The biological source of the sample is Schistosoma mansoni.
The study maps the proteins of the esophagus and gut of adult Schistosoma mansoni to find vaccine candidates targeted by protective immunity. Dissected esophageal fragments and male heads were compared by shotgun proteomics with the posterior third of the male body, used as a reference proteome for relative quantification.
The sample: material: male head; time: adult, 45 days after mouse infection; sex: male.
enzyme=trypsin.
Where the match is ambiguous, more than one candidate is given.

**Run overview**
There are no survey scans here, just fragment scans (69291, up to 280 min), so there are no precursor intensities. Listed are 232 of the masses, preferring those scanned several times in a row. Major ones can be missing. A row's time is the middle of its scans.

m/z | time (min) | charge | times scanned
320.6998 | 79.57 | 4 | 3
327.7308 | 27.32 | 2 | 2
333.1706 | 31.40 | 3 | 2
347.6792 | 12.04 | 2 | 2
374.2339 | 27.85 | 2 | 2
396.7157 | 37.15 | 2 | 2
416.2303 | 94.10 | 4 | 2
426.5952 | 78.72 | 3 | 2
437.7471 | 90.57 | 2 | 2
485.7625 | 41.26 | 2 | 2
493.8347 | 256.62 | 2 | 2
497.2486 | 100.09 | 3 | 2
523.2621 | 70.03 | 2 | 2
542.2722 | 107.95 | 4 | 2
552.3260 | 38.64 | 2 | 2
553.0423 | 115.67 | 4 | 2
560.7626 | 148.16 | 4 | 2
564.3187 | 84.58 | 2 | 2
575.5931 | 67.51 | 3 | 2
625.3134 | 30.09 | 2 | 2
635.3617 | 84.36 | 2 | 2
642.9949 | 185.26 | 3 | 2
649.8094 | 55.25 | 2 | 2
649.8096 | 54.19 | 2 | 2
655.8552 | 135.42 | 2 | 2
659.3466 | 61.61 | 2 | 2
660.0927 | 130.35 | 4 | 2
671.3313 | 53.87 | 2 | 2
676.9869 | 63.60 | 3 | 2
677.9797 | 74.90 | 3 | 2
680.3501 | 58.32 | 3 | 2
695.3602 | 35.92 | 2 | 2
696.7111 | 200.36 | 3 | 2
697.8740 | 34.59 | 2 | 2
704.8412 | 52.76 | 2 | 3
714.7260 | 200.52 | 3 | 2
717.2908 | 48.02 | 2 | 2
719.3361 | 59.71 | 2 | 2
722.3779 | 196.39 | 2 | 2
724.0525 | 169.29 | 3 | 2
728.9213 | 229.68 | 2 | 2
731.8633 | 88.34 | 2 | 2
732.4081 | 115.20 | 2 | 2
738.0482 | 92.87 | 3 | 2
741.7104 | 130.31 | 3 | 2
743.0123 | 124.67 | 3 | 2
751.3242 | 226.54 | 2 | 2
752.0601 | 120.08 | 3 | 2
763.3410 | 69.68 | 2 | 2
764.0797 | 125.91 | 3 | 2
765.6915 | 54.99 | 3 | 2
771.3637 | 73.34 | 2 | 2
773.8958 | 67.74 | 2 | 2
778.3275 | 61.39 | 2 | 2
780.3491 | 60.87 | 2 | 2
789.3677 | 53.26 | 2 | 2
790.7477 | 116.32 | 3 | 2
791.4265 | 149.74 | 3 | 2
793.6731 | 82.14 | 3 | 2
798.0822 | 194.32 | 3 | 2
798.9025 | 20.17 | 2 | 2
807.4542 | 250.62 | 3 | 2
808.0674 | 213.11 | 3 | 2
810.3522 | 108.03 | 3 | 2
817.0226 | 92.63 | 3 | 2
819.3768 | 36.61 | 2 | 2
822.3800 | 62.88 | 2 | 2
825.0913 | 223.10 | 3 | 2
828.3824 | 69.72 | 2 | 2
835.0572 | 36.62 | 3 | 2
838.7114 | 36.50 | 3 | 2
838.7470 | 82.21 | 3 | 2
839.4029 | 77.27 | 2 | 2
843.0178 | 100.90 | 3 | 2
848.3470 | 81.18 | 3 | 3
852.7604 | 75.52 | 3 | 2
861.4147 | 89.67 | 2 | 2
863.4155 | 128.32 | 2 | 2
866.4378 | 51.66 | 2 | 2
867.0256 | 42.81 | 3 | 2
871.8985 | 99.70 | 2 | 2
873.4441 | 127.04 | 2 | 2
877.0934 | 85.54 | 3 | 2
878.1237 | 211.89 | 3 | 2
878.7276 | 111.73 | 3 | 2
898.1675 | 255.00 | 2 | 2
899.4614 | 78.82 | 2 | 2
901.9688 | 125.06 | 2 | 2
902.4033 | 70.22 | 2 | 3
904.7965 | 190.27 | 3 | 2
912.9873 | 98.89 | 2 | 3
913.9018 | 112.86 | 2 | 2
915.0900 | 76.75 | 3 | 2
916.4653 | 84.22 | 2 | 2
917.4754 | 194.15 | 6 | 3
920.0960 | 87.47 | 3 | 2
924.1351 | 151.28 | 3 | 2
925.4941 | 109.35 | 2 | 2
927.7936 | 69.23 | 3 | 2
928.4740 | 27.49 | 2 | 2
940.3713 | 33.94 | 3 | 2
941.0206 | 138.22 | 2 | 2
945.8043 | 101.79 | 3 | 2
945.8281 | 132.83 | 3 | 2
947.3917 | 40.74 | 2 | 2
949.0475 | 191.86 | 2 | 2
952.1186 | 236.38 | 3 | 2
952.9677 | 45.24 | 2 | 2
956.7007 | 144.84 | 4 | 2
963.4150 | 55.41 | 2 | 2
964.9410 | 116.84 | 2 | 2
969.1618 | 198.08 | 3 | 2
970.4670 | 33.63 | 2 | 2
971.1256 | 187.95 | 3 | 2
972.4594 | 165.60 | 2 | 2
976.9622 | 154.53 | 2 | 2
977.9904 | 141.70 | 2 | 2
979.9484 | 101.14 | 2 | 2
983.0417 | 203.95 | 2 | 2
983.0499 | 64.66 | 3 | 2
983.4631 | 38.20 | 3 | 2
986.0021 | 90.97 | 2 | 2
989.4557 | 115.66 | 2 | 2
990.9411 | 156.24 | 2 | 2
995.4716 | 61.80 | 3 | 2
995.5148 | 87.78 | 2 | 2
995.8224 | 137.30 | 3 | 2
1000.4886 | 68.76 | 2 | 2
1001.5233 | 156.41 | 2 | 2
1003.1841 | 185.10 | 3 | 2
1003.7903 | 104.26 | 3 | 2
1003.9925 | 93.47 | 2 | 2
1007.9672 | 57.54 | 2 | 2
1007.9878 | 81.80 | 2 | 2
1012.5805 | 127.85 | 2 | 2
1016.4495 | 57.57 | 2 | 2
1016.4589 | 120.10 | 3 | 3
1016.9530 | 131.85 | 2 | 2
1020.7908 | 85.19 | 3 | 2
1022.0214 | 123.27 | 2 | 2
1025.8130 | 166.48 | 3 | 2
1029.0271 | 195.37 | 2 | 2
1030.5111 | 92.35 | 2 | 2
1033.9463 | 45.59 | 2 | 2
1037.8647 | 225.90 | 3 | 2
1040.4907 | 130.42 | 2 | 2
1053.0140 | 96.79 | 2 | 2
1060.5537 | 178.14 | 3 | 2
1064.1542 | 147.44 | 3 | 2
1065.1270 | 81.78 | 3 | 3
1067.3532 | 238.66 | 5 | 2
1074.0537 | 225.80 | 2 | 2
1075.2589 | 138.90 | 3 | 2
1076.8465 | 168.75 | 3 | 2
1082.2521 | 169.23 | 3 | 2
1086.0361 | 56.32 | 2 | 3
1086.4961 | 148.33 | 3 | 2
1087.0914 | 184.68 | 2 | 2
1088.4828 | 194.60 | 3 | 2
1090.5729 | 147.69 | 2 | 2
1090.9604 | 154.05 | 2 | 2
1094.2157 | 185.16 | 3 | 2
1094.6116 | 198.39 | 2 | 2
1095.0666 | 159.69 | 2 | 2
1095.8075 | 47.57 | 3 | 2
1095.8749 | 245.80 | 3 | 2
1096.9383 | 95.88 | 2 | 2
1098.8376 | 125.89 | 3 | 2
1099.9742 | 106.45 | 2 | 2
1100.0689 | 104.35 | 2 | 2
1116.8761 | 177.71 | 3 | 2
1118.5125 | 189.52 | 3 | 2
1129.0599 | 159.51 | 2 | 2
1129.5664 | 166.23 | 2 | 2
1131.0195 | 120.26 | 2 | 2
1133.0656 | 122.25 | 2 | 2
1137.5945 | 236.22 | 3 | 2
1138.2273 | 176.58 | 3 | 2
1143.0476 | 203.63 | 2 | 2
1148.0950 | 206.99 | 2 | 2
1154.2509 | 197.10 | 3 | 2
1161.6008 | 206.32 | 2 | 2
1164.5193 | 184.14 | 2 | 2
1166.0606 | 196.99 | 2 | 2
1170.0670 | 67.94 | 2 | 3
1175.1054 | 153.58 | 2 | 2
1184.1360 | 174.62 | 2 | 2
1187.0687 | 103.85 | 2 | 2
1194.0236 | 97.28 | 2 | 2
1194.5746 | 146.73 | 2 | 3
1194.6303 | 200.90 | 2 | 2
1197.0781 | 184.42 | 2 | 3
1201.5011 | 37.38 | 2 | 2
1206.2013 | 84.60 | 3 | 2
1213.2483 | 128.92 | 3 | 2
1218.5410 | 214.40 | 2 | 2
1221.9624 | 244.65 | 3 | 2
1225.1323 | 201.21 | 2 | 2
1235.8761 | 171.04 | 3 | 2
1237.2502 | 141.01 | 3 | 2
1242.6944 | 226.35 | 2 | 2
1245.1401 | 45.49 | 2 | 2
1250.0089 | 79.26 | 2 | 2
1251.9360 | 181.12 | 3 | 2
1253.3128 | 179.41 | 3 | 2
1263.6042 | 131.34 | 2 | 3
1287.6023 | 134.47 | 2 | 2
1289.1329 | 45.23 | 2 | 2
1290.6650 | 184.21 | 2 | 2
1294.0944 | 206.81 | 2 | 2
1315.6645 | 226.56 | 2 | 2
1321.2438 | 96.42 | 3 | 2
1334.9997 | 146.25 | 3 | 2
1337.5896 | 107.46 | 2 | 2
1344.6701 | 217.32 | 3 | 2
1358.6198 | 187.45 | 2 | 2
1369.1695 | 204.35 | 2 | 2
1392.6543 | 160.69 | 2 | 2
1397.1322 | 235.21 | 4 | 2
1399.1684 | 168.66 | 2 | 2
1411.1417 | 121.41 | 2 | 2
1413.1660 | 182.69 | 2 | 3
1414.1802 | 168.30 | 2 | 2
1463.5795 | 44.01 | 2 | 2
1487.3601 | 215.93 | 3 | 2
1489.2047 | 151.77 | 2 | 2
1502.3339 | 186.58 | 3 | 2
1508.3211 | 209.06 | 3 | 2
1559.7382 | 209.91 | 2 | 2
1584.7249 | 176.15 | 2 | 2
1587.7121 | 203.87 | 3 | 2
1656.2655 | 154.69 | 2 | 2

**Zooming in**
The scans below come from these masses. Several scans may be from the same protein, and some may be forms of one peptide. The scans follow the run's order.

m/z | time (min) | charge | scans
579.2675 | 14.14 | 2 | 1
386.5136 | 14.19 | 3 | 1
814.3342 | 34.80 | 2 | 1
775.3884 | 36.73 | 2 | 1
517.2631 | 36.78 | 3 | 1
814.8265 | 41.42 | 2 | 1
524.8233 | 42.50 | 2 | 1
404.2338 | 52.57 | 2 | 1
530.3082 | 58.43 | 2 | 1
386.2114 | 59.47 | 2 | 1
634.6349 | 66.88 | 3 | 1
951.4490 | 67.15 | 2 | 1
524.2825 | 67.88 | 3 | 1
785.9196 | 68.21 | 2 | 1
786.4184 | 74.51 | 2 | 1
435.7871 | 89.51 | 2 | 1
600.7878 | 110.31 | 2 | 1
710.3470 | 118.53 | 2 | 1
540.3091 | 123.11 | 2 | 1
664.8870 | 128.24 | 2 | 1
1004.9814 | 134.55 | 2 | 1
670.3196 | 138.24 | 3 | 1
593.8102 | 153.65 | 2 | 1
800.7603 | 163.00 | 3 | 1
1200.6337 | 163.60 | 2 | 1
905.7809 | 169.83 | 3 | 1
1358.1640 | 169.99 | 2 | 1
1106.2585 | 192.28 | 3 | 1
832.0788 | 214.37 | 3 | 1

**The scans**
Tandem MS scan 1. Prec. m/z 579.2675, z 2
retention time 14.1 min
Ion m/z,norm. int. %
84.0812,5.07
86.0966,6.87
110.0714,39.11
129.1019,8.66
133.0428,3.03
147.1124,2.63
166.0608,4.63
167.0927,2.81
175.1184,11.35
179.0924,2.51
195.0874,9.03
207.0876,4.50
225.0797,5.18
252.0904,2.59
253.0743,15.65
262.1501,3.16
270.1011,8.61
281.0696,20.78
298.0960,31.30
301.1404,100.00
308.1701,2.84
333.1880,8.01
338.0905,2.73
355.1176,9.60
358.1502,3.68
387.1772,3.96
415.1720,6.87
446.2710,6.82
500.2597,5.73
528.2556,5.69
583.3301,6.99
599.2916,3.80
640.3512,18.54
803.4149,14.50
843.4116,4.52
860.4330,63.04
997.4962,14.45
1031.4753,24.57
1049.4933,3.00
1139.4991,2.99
Interpreted peaks: [(175.1184, "y1"), (262.1501, "y2"), (333.1880, "y3"), (446.2710, "y4"), (583.3301, "y5"), (640.3512, "y6"), (803.4149, "y7"), (860.4330, "y8"), (997.4962, "y9"), (298.0960, "b2"), (355.1176, "b3"), (843.4116, "y8-17"), (133.0428, "a1"), (270.1011, "a2"), (167.0927, "internal-HG-28"), (195.0874, "internal-HG"), (308.1701, "internal-GHI"), (358.1502, "internal-HGY"), (415.1720, "internal-HGYG"), (86.0966, "imm(L/I)"), (110.0714, "imm(H)")]
Best candidate: C(cam)HGYGHIASR (0.99)

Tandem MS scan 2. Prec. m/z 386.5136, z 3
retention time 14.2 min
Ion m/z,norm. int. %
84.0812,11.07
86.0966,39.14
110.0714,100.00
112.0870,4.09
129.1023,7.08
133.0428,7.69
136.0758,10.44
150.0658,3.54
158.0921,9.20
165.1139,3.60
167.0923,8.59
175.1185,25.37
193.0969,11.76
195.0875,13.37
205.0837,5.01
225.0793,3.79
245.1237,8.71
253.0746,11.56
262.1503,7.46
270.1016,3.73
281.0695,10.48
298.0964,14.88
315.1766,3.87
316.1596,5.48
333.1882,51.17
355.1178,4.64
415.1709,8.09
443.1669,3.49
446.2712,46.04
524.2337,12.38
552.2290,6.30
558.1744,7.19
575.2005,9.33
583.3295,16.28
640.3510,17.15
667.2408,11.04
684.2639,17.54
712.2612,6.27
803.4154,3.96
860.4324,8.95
The same neutral mass as scan 1, in a different charge state and at about the same time. The peaks in common include that scan's y1, y2, y3, y4, y5, y6, y7 and y8.
Interpreted peaks: [(175.1185, "y1"), (262.1503, "y2"), (333.1882, "y3"), (446.2712, "y4"), (583.3295, "y5"), (640.3510, "y6"), (803.4154, "y7"), (860.4324, "y8"), (298.0964, "b2"), (355.1178, "b3"), (575.2005, "b5"), (712.2612, "b6"), (158.0921, "y1-17"), (245.1237, "y2-17"), (315.1766, "y3-18"), (316.1596, "y3-17"), (133.0428, "a1"), (270.1016, "a2"), (684.2639, "a6"), (167.0923, "internal-HG-28"), (195.0875, "internal-HG"), (415.1709, "internal-HGYG"), (86.0966, "imm(L/I)"), (110.0714, "imm(H)"), (112.0870, "imm(R-17)"), (136.0758, "imm(Y)")]
Best candidate: C(cam)HGYGHIASR (0.99)

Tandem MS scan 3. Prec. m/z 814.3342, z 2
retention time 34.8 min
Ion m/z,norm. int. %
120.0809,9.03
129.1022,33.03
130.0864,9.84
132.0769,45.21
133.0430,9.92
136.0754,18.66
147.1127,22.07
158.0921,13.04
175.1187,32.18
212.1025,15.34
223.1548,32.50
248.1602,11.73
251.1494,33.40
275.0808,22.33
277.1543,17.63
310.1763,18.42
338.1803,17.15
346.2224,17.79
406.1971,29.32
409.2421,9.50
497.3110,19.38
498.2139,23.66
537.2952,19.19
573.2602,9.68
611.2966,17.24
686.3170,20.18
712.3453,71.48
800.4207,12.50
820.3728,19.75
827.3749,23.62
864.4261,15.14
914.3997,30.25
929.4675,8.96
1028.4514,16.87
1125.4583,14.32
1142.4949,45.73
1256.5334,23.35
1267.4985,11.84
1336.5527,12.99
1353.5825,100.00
Interpreted peaks: [(175.1187, "y1"), (338.1803, "y2"), (498.2139, "y3"), (611.2966, "y4"), (712.3453, "y5"), (827.3749, "y6"), (914.3997, "y7"), (1028.4514, "y8"), (1142.4949, "y9"), (1256.5334, "y10"), (1353.5825, "y11"), (275.0808, "b2"), (158.0921, "y1-17"), (1125.4583, "y9-17"), (1336.5527, "y11-17"), (212.1025, "internal-PN"), (133.0430, "imm(C(cam))"), (136.0754, "imm(Y)")]
Best candidate: NC(cam)PNNNSDTLC(cam)YR (0.99)

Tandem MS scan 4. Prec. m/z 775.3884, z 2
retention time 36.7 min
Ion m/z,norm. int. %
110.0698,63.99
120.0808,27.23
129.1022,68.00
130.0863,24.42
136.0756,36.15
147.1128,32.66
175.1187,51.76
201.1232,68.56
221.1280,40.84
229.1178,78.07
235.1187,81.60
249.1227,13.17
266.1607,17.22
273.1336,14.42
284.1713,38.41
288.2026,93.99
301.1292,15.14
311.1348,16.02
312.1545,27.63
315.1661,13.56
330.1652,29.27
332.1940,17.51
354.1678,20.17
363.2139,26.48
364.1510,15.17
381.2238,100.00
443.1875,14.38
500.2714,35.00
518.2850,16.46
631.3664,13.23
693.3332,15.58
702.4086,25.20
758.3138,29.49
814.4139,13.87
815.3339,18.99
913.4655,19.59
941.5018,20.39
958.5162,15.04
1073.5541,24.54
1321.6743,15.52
Interpreted peaks: [(147.1128, "y1"), (284.1713, "y2"), (381.2238, "y3"), (518.2850, "y4"), (631.3664, "y5"), (702.4086, "y6"), (958.5162, "y8"), (1073.5541, "y9"), (1321.6743, "y11"), (229.1178, "b2"), (330.1652, "b3"), (129.1022, "y1-18"), (130.0863, "y1-17"), (266.1607, "y2-18"), (363.2139, "y3-18"), (500.2714, "y4-18"), (941.5018, "y8-17"), (312.1545, "b3-18"), (693.3332, "b12-18^2"), (201.1232, "a2"), (221.1280, "internal-TF-28"), (235.1187, "internal-HP"), (249.1227, "internal-TF"), (364.1510, "internal-TFD"), (443.1875, "internal-DQQA"), (110.0698, "imm(H)"), (120.0808, "imm(F)")]
Best candidate: VETFDQQALHPHK (0.99)

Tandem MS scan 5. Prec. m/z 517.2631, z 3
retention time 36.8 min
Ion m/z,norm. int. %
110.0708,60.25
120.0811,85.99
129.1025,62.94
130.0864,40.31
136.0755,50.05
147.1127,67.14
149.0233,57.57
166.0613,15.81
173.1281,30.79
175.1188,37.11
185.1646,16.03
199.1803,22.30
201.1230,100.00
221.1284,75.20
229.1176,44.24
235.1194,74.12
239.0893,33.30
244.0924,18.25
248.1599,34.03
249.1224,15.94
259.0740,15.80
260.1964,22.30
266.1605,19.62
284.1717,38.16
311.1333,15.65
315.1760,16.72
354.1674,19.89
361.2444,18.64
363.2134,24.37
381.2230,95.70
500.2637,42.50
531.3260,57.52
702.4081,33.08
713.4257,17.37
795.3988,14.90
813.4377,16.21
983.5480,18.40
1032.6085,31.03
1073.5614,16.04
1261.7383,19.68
Same neutral mass as scan 4, in a different charge state and at about the same time. Recurring here: that scan's b2, y1, y2, y3, y6 and y9.
Interpreted peaks: [(147.1127, "y1"), (284.1717, "y2"), (381.2230, "y3"), (702.4081, "y6"), (1073.5614, "y9"), (229.1176, "b2"), (129.1025, "y1-18"), (130.0864, "y1-17"), (266.1605, "y2-18"), (363.2134, "y3-18"), (813.4377, "y7-17"), (201.1230, "a2"), (110.0708, "imm(H)"), (120.0811, "imm(F)")]
Best candidate: VETFDQQALHPHK (0.99)

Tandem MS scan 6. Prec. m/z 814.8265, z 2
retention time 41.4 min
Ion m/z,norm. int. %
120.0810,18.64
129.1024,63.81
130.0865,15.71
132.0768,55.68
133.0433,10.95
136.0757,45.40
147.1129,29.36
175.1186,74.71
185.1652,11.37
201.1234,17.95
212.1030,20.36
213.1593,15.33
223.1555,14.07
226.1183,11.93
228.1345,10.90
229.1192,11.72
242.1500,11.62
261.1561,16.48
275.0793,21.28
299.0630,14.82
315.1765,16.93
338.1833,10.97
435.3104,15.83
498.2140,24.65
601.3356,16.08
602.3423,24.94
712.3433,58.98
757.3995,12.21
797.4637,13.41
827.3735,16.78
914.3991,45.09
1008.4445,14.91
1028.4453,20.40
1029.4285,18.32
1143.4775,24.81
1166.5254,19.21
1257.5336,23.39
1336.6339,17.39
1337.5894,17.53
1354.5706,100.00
Relative to scan 3, this peptide measures about 0.98 Da heavier. Recurring here: that scan's b2, y1, y2, y3, y5, y6 and y7. Moved by the same mass: that scan's y8 to 1029.4285, y9 to 1143.4775, y10 to 1257.5336, y11 to 1354.5706.
Interpreted peaks: [(175.1186, "y1"), (338.1833, "y2"), (498.2140, "y3"), (712.3433, "y5"), (827.3735, "y6"), (914.3991, "y7"), (1029.4285, "y8"), (1143.4775, "y9"), (1257.5336, "y10"), (1354.5706, "y11"), (275.0793, "b2"), (212.1030, "internal-PN"), (133.0433, "imm(C(cam))"), (136.0757, "imm(Y)")]
Best candidate: NC(cam)PNNN(deam)SDTLC(cam)YR (0.65); or NC(cam)PNN(deam)NSDTLC(cam)YR (0.35)
The doubt is over which residue is modified.

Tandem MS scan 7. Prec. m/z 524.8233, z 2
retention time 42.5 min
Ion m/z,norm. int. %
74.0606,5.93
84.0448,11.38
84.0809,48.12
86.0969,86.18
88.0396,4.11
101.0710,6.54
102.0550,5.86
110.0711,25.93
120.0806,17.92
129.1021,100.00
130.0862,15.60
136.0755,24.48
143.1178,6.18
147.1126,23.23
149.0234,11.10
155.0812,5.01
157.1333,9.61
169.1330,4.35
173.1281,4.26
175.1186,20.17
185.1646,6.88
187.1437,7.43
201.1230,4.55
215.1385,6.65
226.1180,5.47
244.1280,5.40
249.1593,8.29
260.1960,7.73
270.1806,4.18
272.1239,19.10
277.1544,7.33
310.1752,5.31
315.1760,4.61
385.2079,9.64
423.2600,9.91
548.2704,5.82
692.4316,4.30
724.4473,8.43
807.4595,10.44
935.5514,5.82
Interpreted peaks: [(147.1126, "y1"), (260.1960, "y2"), (423.2600, "y3"), (692.4316, "y6"), (807.4595, "y7"), (935.5514, "y8"), (129.1021, "y1-18"), (130.0862, "y1-17"), (270.1806, "internal-GVI"), (272.1239, "internal-DGV"), (385.2079, "internal-DGVI"), (84.0809, "imm(K-17)"), (86.0969, "imm(L/I)"), (88.0396, "imm(D)"), (136.0755, "imm(Y)")]
Best candidate: IKDGVIYIK (0.99)

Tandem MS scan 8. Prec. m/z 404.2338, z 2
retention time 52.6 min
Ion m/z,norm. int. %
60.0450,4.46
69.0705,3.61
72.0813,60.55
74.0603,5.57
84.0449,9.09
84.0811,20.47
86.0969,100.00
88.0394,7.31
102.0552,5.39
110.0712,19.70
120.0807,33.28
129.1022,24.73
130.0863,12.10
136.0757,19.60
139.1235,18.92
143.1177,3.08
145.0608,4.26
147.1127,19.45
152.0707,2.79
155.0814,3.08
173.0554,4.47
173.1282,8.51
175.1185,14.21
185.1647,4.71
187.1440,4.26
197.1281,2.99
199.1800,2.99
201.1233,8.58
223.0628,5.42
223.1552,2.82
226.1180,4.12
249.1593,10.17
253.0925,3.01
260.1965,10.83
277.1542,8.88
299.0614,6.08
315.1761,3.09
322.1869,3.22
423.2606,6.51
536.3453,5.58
Relative to scan 7, the neutral mass is about 241.18 Da lighter. Shared peaks include scan 7's y1, y2 and y3.
Interpreted peaks: [(147.1127, "y1"), (260.1965, "y2"), (423.2606, "y3"), (536.3453, "y4"), (173.0554, "b2"), (129.1022, "y1-18"), (130.0863, "y1-17"), (88.0394, "a1"), (145.0608, "a2"), (249.1593, "internal-IY-28"), (277.1542, "internal-IY"), (72.0813, "imm(V)"), (84.0811, "imm(K-17)"), (86.0969, "imm(L/I)"), (136.0757, "imm(Y)")]
Best candidate: DGVIYIK (0.99)

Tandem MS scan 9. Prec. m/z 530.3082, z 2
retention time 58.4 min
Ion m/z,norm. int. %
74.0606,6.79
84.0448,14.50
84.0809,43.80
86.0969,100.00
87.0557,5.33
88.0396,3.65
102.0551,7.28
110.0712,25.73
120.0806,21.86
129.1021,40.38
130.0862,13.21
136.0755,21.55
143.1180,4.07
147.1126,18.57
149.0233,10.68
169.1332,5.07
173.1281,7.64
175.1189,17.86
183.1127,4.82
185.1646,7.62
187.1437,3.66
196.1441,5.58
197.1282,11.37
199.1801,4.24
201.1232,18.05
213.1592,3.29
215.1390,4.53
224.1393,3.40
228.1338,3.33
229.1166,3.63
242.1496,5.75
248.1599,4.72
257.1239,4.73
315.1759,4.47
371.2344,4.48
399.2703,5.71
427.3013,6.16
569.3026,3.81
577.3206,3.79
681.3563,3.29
Interpreted peaks: [(147.1126, "y1"), (248.1599, "y2"), (577.3206, "y5"), (242.1496, "b2"), (129.1021, "y1-18"), (130.0862, "y1-17"), (224.1393, "b2-18"), (681.3563, "b6-18"), (74.0606, "imm(T)"), (84.0448, "imm(Q-17)"), (84.0809, "imm(K-17)"), (86.0969, "imm(L/I)"), (88.0396, "imm(D)")]
Best candidate: QLLQTDLTK (0.99)

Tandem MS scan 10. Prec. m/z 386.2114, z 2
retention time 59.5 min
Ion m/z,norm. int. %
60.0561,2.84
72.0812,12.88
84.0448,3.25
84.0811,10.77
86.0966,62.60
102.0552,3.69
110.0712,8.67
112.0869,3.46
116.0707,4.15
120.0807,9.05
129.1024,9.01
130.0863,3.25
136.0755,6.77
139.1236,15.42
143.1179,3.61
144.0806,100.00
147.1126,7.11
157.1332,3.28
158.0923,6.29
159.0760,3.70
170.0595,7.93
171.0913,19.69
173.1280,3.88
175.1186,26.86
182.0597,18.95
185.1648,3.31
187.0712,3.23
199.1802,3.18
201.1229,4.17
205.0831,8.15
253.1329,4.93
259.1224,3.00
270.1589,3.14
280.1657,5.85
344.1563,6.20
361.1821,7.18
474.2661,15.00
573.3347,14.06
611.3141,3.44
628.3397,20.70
Interpreted peaks: nothing assigned
Best candidate: none found

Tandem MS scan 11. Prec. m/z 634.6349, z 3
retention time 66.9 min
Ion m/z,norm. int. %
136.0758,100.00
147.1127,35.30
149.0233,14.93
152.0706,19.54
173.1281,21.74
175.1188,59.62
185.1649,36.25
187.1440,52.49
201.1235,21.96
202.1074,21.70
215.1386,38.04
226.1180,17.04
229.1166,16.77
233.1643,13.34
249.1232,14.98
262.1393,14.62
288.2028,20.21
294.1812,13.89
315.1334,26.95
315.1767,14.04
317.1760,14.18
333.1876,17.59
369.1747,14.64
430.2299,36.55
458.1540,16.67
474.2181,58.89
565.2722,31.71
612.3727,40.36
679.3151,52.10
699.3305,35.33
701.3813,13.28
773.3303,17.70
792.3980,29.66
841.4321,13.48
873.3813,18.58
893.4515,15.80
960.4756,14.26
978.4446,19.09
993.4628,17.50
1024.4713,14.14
Interpreted peaks: [(175.1188, "y1"), (565.2722, "y4"), (679.3151, "y5"), (792.3980, "y6"), (893.4515, "y7"), (369.1747, "b6^2")]
Best candidate: WSHPTQSNATLNQFDR (0.90)

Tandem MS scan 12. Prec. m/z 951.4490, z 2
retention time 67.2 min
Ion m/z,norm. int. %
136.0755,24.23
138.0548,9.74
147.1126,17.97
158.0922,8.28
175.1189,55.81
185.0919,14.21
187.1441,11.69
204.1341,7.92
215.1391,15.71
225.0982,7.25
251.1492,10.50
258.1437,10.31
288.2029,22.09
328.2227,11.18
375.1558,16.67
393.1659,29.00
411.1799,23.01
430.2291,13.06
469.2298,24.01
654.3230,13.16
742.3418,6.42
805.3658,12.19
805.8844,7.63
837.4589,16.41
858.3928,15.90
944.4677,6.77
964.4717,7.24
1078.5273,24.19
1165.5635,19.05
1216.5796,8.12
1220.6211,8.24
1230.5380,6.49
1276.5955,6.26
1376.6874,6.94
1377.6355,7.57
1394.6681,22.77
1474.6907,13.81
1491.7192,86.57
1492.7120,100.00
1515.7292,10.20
Interpreted peaks: [(175.1189, "y1"), (964.4717, "y8"), (1078.5273, "y9"), (1165.5635, "y10"), (1394.6681, "y12"), (1491.7192, "y13"), (411.1799, "b3"), (158.0922, "y1-17"), (1276.5955, "y11-17"), (1377.6355, "y12-17"), (1474.6907, "y13-17"), (805.8844, "y14-18^2"), (393.1659, "b3-18"), (187.1441, "internal-TL-28"), (215.1391, "internal-TL"), (225.0982, "internal-SH"), (1492.7120, "y13+i")]
Best candidate: WSHPTQSNATLNQFDR (0.90)

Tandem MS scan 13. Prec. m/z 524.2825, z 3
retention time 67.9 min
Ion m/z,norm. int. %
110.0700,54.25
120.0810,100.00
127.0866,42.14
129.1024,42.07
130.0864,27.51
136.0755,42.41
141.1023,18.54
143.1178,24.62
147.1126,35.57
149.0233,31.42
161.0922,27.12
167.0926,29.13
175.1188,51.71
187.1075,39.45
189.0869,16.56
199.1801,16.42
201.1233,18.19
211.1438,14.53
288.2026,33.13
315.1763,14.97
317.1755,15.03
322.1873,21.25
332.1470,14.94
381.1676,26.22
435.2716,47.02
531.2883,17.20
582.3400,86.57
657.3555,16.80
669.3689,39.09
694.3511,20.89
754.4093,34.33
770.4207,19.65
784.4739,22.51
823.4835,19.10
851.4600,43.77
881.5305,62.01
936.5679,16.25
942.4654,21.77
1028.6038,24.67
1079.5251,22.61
Interpreted peaks: [(147.1126, "y1"), (657.3555, "y6"), (754.4093, "y7"), (851.4600, "y8"), (129.1024, "y1-18"), (130.0864, "y1-17"), (127.0866, "a2"), (110.0700, "imm(H)"), (120.0810, "imm(F)")]
Best candidate: GPPLFHAPPPNGEIK (0.90)

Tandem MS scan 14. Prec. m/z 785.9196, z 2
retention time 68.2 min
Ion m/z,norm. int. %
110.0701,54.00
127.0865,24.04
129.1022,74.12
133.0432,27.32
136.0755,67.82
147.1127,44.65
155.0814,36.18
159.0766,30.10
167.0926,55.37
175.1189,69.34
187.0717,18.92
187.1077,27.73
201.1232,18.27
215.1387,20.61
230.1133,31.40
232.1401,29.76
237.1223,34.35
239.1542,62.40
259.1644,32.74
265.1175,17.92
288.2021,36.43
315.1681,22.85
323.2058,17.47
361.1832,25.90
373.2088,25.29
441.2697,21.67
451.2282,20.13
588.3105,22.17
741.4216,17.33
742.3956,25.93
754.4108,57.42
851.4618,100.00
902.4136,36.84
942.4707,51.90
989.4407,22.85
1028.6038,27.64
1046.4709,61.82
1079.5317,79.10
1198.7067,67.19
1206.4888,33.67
The same neutral mass as scan 13, in a different charge state and at about the same time. The peaks in common include that scan's y1, y7 and y8.
Interpreted peaks: [(147.1127, "y1"), (754.4108, "y7"), (851.4618, "y8"), (155.0814, "b2"), (129.1022, "y1-18"), (127.0865, "a2"), (110.0701, "imm(H)")]
Best candidate: GPPLFHAPPPNGEIK (0.90)

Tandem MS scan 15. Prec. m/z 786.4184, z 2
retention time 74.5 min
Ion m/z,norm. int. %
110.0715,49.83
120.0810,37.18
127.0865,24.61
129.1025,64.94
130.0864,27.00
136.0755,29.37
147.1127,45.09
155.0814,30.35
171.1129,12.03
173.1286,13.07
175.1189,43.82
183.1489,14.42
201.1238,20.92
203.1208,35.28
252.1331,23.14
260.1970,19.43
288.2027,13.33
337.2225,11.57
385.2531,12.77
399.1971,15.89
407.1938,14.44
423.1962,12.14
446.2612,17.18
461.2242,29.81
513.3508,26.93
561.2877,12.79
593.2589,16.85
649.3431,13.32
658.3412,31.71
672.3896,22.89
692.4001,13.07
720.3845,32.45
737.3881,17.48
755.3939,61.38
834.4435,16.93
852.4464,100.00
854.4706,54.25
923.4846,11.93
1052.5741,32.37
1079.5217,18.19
Compared with scan 13, the neutral mass is about 1.00 Da heavier. Recurring here: scan 13's y1. Moved by the same mass: scan 13's y6 to 658.3412, y7 to 755.3939, y8 to 852.4464.
Interpreted peaks: [(147.1127, "y1"), (260.1970, "y2"), (446.2612, "y4"), (561.2877, "y5"), (658.3412, "y6"), (755.3939, "y7"), (852.4464, "y8"), (923.4846, "y9"), (155.0814, "b2"), (252.1331, "b3"), (649.3431, "b6"), (720.3845, "b7"), (129.1025, "y1-18"), (130.0864, "y1-17"), (737.3881, "y7-18"), (834.4435, "y8-18"), (127.0865, "a2"), (407.1938, "internal-PPPN(deam)"), (593.2589, "internal-PPPN(deam)GE"), (110.0715, "imm(H)"), (120.0810, "imm(F)")]
Best candidate: GPPLFHAPPPN(deam)GEIK (0.98)

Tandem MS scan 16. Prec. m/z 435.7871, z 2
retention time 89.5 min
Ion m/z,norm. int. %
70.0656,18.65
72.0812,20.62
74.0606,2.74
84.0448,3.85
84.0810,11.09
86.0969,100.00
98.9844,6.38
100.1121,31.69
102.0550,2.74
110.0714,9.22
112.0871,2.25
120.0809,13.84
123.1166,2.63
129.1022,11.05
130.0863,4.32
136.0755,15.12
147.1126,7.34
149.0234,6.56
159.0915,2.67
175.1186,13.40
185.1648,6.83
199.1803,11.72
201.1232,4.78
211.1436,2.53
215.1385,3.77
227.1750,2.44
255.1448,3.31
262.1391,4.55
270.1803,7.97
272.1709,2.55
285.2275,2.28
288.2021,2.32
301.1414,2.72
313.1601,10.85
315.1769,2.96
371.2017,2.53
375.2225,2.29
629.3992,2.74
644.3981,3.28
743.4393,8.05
Interpreted peaks: [(147.1126, "y1"), (262.1391, "y2"), (375.2225, "y3"), (644.3981, "y6"), (227.1750, "b2"), (129.1022, "y1-18"), (130.0863, "y1-17"), (199.1803, "a2"), (270.1803, "internal-LGV"), (72.0812, "imm(V)"), (84.0810, "imm(K-17)"), (86.0969, "imm(L/I)")]
Best candidate: LLGVLIDK (0.95)

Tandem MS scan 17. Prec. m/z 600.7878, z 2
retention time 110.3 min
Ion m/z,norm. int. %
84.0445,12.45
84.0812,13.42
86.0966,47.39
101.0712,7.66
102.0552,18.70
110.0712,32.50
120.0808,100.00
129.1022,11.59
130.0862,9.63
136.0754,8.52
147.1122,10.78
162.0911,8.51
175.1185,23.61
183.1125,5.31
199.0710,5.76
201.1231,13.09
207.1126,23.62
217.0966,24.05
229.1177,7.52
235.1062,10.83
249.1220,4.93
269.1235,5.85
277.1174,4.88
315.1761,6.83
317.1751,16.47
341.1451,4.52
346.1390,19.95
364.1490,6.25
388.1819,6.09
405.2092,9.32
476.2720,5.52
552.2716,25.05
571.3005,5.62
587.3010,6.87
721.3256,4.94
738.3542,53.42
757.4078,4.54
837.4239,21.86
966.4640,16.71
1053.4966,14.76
Interpreted peaks: [(175.1185, "y1"), (405.2092, "y3"), (552.2716, "y4"), (738.3542, "y5"), (837.4239, "y6"), (966.4640, "y7"), (1053.4966, "y8"), (235.1062, "b2"), (364.1490, "b3"), (388.1819, "y3-17"), (721.3256, "y5-17"), (217.0966, "b2-18"), (346.1390, "b3-18"), (207.1126, "a2"), (201.1231, "internal-EV-28"), (229.1177, "internal-EV"), (249.1220, "internal-FT"), (84.0445, "imm(E-18)"), (102.0552, "imm(E)"), (120.0808, "imm(F)")]
Best candidate: FSEVWFTER (0.99)

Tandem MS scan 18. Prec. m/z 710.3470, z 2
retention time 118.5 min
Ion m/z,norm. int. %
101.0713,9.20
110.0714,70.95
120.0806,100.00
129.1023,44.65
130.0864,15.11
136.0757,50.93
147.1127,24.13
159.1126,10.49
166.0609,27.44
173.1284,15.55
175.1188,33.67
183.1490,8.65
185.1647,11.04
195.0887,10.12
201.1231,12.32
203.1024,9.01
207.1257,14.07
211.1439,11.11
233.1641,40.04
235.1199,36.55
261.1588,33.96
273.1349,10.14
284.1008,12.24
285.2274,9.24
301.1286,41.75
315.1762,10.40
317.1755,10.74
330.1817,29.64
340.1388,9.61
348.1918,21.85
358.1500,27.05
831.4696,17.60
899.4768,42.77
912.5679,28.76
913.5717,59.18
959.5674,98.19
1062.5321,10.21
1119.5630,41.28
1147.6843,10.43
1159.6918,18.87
Interpreted peaks: [(175.1188, "y1"), (899.4768, "y7"), (1062.5321, "y8"), (1119.5630, "y9"), (301.1286, "b2"), (358.1500, "b3"), (340.1388, "b3-18"), (273.1349, "a2"), (110.0714, "imm(H)"), (120.0806, "imm(F)"), (136.0757, "imm(Y)")]
Best candidate: YHGYPYGLFFR (0.90)

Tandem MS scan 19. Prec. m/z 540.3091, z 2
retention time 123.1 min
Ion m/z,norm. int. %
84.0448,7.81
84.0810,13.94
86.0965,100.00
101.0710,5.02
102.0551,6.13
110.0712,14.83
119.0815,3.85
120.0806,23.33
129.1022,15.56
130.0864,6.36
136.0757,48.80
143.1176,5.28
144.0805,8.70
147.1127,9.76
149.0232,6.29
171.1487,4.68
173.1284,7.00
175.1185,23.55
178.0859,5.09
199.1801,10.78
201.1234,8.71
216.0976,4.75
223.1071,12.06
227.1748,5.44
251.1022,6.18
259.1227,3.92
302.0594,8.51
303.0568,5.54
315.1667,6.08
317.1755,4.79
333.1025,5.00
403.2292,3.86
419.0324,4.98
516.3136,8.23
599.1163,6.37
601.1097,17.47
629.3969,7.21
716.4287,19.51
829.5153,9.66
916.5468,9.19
Interpreted peaks: [(175.1185, "y1"), (403.2292, "y3"), (516.3136, "y4"), (629.3969, "y5"), (716.4287, "y6"), (829.5153, "y7"), (916.5468, "y8"), (251.1022, "b2"), (223.1071, "a2"), (173.1284, "internal-SL-28"), (199.1801, "internal-LI-28"), (201.1234, "internal-SL"), (227.1748, "internal-LI"), (86.0965, "imm(L/I)"), (136.0757, "imm(Y)")]
Best candidate: YSLSLILDR (0.99)

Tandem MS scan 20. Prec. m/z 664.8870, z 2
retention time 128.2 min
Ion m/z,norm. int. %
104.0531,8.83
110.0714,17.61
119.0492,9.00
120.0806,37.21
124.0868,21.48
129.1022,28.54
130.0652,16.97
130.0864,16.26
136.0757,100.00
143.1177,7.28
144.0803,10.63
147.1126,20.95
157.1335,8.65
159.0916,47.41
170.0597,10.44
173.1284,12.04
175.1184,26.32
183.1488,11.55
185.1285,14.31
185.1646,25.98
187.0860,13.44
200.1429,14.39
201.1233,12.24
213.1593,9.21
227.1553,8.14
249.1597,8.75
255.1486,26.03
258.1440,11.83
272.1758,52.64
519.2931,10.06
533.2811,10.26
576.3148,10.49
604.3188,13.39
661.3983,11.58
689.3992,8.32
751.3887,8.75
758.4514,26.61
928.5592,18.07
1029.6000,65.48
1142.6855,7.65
Interpreted peaks: [(175.1184, "y1"), (758.4514, "y6"), (928.5592, "y8"), (1029.6000, "y9"), (1142.6855, "y10"), (272.1758, "a2"), (159.0916, "imm(W)")]
Best candidate: WITGITQIQIR (0.99)

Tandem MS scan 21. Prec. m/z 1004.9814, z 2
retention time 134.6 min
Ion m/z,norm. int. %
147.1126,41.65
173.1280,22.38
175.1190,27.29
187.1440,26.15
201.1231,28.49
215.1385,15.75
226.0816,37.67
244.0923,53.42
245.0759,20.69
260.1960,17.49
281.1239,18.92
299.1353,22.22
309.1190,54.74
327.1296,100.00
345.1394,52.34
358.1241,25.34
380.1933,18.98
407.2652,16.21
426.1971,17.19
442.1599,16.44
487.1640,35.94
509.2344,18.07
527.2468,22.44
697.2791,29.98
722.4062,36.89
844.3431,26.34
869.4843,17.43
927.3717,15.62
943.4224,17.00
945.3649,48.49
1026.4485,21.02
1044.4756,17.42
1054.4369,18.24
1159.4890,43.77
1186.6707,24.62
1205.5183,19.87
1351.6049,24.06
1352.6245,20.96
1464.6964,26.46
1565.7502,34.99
Interpreted peaks: [(147.1126, "y1"), (260.1960, "y2"), (407.2652, "y3"), (722.4062, "y6"), (1351.6049, "y11"), (1464.6964, "y12"), (1565.7502, "y13"), (244.0923, "b2"), (345.1394, "b3"), (226.0816, "b2-18"), (327.1296, "b3-18"), (426.1971, "b4-18"), (527.2468, "b5-18"), (173.1280, "internal-TV-28"), (187.1440, "internal-TI-28"), (201.1231, "internal-TV"), (215.1385, "internal-TI")]
Best candidate: ENTVTIDDDHFTVDFIK (0.99)

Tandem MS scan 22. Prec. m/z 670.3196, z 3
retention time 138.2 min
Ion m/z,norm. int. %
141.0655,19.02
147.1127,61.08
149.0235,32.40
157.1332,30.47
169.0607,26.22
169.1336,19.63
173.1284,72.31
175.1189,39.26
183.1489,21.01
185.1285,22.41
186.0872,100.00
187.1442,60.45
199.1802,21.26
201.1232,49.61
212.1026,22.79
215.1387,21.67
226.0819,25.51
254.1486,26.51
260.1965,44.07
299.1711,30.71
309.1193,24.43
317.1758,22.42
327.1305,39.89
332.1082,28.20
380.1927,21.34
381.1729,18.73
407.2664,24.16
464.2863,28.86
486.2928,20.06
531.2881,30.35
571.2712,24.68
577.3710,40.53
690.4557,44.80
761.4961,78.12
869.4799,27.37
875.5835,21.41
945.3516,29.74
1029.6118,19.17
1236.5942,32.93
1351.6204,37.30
The same neutral mass as scan 21, in a different charge state, but 4 min later. Recurring here: that scan's y1, y2, y3 and y11.
Interpreted peaks: [(147.1127, "y1"), (260.1965, "y2"), (407.2664, "y3"), (869.4799, "y7"), (1236.5942, "y10"), (1351.6204, "y11"), (226.0819, "b2-18"), (327.1305, "b3-18")]
Best candidate: ENTVTIDDDHFTVDFIK (0.90)

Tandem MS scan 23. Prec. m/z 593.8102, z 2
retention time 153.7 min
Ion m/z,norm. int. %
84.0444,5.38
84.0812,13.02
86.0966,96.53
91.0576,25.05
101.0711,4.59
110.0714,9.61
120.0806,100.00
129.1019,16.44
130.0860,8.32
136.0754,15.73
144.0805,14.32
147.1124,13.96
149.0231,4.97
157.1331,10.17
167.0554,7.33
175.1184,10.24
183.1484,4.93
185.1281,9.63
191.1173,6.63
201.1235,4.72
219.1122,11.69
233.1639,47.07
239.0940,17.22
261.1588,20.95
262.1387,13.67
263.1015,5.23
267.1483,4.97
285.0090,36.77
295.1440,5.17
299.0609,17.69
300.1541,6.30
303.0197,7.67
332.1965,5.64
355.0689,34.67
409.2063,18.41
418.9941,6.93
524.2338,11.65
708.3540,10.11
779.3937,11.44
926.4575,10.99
Interpreted peaks: [(147.1124, "y1"), (262.1387, "y2"), (409.2063, "y3"), (524.2338, "y4"), (708.3540, "y6"), (779.3937, "y7"), (926.4575, "y8"), (261.1588, "b2"), (129.1019, "y1-18"), (130.0860, "y1-17"), (233.1639, "a2"), (157.1331, "internal-AI-28"), (185.1281, "internal-AI"), (191.1173, "internal-FA-28"), (219.1122, "internal-FA"), (263.1015, "internal-DF"), (267.1483, "internal-FF-28"), (295.1440, "internal-FF"), (300.1541, "internal-IAD"), (332.1965, "internal-FAI"), (84.0812, "imm(K-17)"), (86.0966, "imm(L/I)"), (120.0806, "imm(F)")]
Best candidate: LFFAIADFDK (0.99)

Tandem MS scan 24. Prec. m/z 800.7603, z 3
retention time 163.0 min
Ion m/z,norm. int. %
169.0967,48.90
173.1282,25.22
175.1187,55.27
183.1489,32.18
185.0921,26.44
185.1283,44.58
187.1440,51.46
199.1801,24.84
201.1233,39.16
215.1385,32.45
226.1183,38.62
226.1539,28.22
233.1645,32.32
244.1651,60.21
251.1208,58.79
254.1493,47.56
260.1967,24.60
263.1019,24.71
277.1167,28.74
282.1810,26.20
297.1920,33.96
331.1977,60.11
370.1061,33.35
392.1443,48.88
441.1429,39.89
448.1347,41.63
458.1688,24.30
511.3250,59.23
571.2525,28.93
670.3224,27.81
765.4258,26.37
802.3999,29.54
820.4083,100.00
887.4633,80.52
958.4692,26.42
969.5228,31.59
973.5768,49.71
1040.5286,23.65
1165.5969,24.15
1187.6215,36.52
Interpreted peaks: [(244.1651, "y2"), (331.1977, "y3"), (973.5768, "y9"), (169.0967, "b2"), (226.1183, "b3"), (226.1539, "y2-18"), (670.3224, "b12-17^2")]
Best candidate: APGVFEFLHQETAPAIVYVSPK (0.60)

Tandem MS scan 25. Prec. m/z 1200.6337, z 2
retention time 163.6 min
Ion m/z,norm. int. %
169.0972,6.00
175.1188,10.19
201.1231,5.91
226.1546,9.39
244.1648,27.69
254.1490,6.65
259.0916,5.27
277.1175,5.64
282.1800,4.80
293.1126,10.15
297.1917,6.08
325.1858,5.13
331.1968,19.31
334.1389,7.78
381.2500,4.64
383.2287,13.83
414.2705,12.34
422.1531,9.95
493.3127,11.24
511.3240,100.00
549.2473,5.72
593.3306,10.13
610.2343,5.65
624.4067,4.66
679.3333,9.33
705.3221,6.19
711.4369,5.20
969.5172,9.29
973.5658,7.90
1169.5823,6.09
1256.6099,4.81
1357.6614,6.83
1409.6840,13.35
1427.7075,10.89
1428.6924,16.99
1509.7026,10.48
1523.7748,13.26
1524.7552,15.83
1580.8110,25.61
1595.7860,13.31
Interpreted peaks: [(244.1648, "y2"), (331.1968, "y3"), (593.3306, "y5"), (973.5658, "y9"), (169.0972, "b2"), (325.1858, "b4"), (1427.7075, "b13"), (1524.7552, "b14"), (1595.7860, "b15"), (226.1546, "y2-18"), (1409.6840, "b13-18"), (297.1917, "a4"), (254.1490, "internal-PGV"), (282.1800, "internal-PAI"), (381.2500, "internal-PAIV")]
Best candidate: APGVFEFLHQETAPAIVYVSPK (0.90)

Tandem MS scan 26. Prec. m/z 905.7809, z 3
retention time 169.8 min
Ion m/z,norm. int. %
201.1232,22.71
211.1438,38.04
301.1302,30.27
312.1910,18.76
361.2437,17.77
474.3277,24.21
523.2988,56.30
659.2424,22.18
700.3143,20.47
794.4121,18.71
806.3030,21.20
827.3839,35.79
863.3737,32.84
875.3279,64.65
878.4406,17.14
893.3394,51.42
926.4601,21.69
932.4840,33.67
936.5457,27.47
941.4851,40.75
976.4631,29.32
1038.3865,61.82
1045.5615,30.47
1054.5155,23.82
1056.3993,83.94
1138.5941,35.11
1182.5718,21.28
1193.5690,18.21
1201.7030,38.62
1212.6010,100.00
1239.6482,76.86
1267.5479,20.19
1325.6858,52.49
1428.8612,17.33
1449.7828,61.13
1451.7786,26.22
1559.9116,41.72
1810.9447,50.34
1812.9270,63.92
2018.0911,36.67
Interpreted peaks: [(361.2437, "y3"), (474.3277, "y4"), (936.5457, "y8"), (1138.5941, "y10"), (1239.6482, "y11"), (1449.7828, "y13"), (301.1302, "b2"), (659.2424, "b5"), (806.3030, "b6"), (893.3394, "b7"), (1056.3993, "b8"), (875.3279, "b7-18"), (1038.3865, "b8-18"), (312.1910, "internal-PIT")]
Best candidate: YHNEDFSYPIPITSDGEYILTLK (0.99)

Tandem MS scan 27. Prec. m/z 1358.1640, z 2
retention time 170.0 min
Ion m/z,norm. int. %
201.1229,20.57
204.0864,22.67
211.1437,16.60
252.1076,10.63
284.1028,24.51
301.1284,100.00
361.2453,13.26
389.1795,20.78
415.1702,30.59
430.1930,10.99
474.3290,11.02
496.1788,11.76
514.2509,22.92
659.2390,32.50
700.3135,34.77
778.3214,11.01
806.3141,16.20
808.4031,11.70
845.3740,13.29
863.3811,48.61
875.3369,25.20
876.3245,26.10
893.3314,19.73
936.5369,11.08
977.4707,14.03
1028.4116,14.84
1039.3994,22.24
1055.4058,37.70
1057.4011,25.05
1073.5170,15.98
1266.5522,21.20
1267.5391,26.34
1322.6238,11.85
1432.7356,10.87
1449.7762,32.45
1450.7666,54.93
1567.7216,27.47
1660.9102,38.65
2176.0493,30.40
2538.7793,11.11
Same neutral mass as scan 26, in a different charge state and at about the same time. Recurring here: scan 26's b2, b5, b6, b7, y3, y4, y8 and y13.
Interpreted peaks: [(361.2453, "y3"), (474.3290, "y4"), (936.5369, "y8"), (1449.7762, "y13"), (301.1284, "b2"), (415.1702, "b3"), (659.2390, "b5"), (806.3141, "b6"), (893.3314, "b7"), (1266.5522, "b10"), (1432.7356, "y13-17"), (875.3369, "b7-18"), (876.3245, "b7-17"), (496.1788, "internal-HNED"), (514.2509, "internal-PITSD")]
Best candidate: YHNEDFSYPIPITSDGEYILTLK (0.90)

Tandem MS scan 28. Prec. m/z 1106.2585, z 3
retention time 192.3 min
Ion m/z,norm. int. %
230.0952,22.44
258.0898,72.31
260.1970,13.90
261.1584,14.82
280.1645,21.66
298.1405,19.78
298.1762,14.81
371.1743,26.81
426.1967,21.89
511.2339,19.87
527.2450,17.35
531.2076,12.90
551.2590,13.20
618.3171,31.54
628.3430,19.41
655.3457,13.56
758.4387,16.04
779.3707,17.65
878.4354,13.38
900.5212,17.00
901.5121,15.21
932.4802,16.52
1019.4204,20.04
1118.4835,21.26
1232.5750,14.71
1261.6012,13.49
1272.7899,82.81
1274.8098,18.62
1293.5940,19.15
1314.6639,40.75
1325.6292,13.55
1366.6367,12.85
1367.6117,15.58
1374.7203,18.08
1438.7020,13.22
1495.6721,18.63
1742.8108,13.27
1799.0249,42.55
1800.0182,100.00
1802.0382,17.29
Interpreted peaks: nothing assigned
Best candidate: unknown

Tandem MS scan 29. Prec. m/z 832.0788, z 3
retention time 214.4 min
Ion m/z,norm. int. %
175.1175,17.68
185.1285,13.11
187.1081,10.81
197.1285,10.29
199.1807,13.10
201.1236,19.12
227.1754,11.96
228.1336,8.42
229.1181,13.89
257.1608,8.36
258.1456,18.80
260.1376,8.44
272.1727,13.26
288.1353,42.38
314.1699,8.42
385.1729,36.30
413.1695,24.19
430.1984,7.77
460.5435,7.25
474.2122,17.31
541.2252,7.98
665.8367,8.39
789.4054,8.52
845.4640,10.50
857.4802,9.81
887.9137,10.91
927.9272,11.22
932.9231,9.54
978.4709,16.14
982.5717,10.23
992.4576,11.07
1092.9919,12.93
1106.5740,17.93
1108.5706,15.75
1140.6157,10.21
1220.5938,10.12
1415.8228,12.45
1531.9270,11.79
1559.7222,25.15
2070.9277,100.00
Interpreted peaks: nothing assigned
Best candidate: none found

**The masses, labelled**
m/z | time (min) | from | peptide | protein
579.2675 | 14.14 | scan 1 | C(cam)HGYGHIASR | Putative cellular nucleic acid binding protein (A0A3Q0KTT1)
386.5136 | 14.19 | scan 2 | C(cam)HGYGHIASR | Putative cellular nucleic acid binding protein (A0A3Q0KTT1)
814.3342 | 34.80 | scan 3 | NC(cam)PNNNSDTLC(cam)YR | Putative cellular nucleic acid binding protein (A0A3Q0KTT1)
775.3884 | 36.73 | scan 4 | VETFDQQALHPHK | Malectin domain-containing protein (A0A5K4F9E9)
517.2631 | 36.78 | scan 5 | VETFDQQALHPHK | Malectin domain-containing protein (A0A5K4F9E9)
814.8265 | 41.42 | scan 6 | NC(cam)PNNN(deam)SDTLC(cam)YR (site uncertain) | Putative cellular nucleic acid binding protein (A0A3Q0KTT1)
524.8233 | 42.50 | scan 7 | IKDGVIYIK | Malectin domain-containing protein (A0A5K4F9E9)
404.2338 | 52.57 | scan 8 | DGVIYIK | Malectin domain-containing protein (A0A5K4F9E9)
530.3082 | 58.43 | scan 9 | QLLQTDLTK | cAMP-dependent protein kinase (G4VLY7)
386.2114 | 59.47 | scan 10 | unassigned | -
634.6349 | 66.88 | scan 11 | WSHPTQSNATLNQFDR | cAMP-dependent protein kinase (G4VLY7)
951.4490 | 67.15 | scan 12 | WSHPTQSNATLNQFDR | cAMP-dependent protein kinase (G4VLY7)
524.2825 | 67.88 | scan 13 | GPPLFHAPPPNGEIK | Dolichyl-diphosphooligosaccharide-proteinglycos yl transferase-related (G4VH66)
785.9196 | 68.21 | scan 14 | GPPLFHAPPPNGEIK | Dolichyl-diphosphooligosaccharide-proteinglycos yl transferase-related (G4VH66)
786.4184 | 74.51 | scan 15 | GPPLFHAPPPN(deam)GEIK | Dolichyl-diphosphooligosaccharide-proteinglycos yl transferase-related (G4VH66)
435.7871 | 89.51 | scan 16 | LLGVLIDK | TROVE domain-containing protein (A0A5K4F375)
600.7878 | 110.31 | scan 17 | FSEVWFTER | Malectin domain-containing protein (A0A5K4F9E9)
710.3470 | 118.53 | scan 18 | YHGYPYGLFFR | Dolichyl-diphosphooligosaccharide-proteinglycos yl transferase-related (G4VH66)
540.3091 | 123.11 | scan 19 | YSLSLILDR | TROVE domain-containing protein (A0A5K4F375)
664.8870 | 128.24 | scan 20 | WITGITQIQIR | Dolichyl-diphosphooligosaccharide-proteinglycos yl transferase-related (G4VH66)
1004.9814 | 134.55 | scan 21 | ENTVTIDDDHFTVDFIK | Malectin domain-containing protein (A0A5K4F9E9)
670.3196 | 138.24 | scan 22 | ENTVTIDDDHFTVDFIK | Malectin domain-containing protein (A0A5K4F9E9)
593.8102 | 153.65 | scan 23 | LFFAIADFDK | Dolichyl-diphosphooligosaccharide-proteinglycos yl transferase-related (G4VH66)
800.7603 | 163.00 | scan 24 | APGVFEFLHQETAPAIVYVSPK (uncertain) | Dolichyl-diphosphooligosaccharide-proteinglycos yl transferase-related (G4VH66), if the peptide is right
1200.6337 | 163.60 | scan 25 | APGVFEFLHQETAPAIVYVSPK | Dolichyl-diphosphooligosaccharide-proteinglycos yl transferase-related (G4VH66)
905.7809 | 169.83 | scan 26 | YHNEDFSYPIPITSDGEYILTLK | Malectin domain-containing protein (A0A5K4F9E9)
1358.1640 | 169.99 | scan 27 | YHNEDFSYPIPITSDGEYILTLK | Malectin domain-containing protein (A0A5K4F9E9)
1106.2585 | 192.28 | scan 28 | unassigned | -
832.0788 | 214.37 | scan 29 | unassigned | -

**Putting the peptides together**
- Scans 1, 2, 3 and 6: 2 peptides of Putative cellular nucleic acid binding protein (A0A3Q0KTT1). These scans cover residues 128-140 and 164-173 of its 178 residues.
- Scans 4, 5, 7, 8, 17, 21, 22, 26 and 27: 6 peptides of Malectin domain-containing protein (A0A5K4F9E9). These scans cover residues 29-60, 99-124 and 154-166 of its 226 residues.
- Scans 9, 11 and 12: 2 peptides of cAMP-dependent protein kinase (G4VLY7). These scans cover residues 85-100 and 326-334 of its 405 residues.
- Scans 13, 14, 15, 18, 20, 23 and 25: 5 peptides of Dolichyl-diphosphooligosaccharide-proteinglycos yl transferase-related (G4VH66). These scans cover residues 113-144, 168-178, 240-254 and 324-334 of its 334 residues. Scan 24 may belong here too.
- Scans 16 and 19: 2 peptides of TROVE domain-containing protein (A0A5K4F375). These scans cover residues 69-76 and 835-843 of its 3239 residues.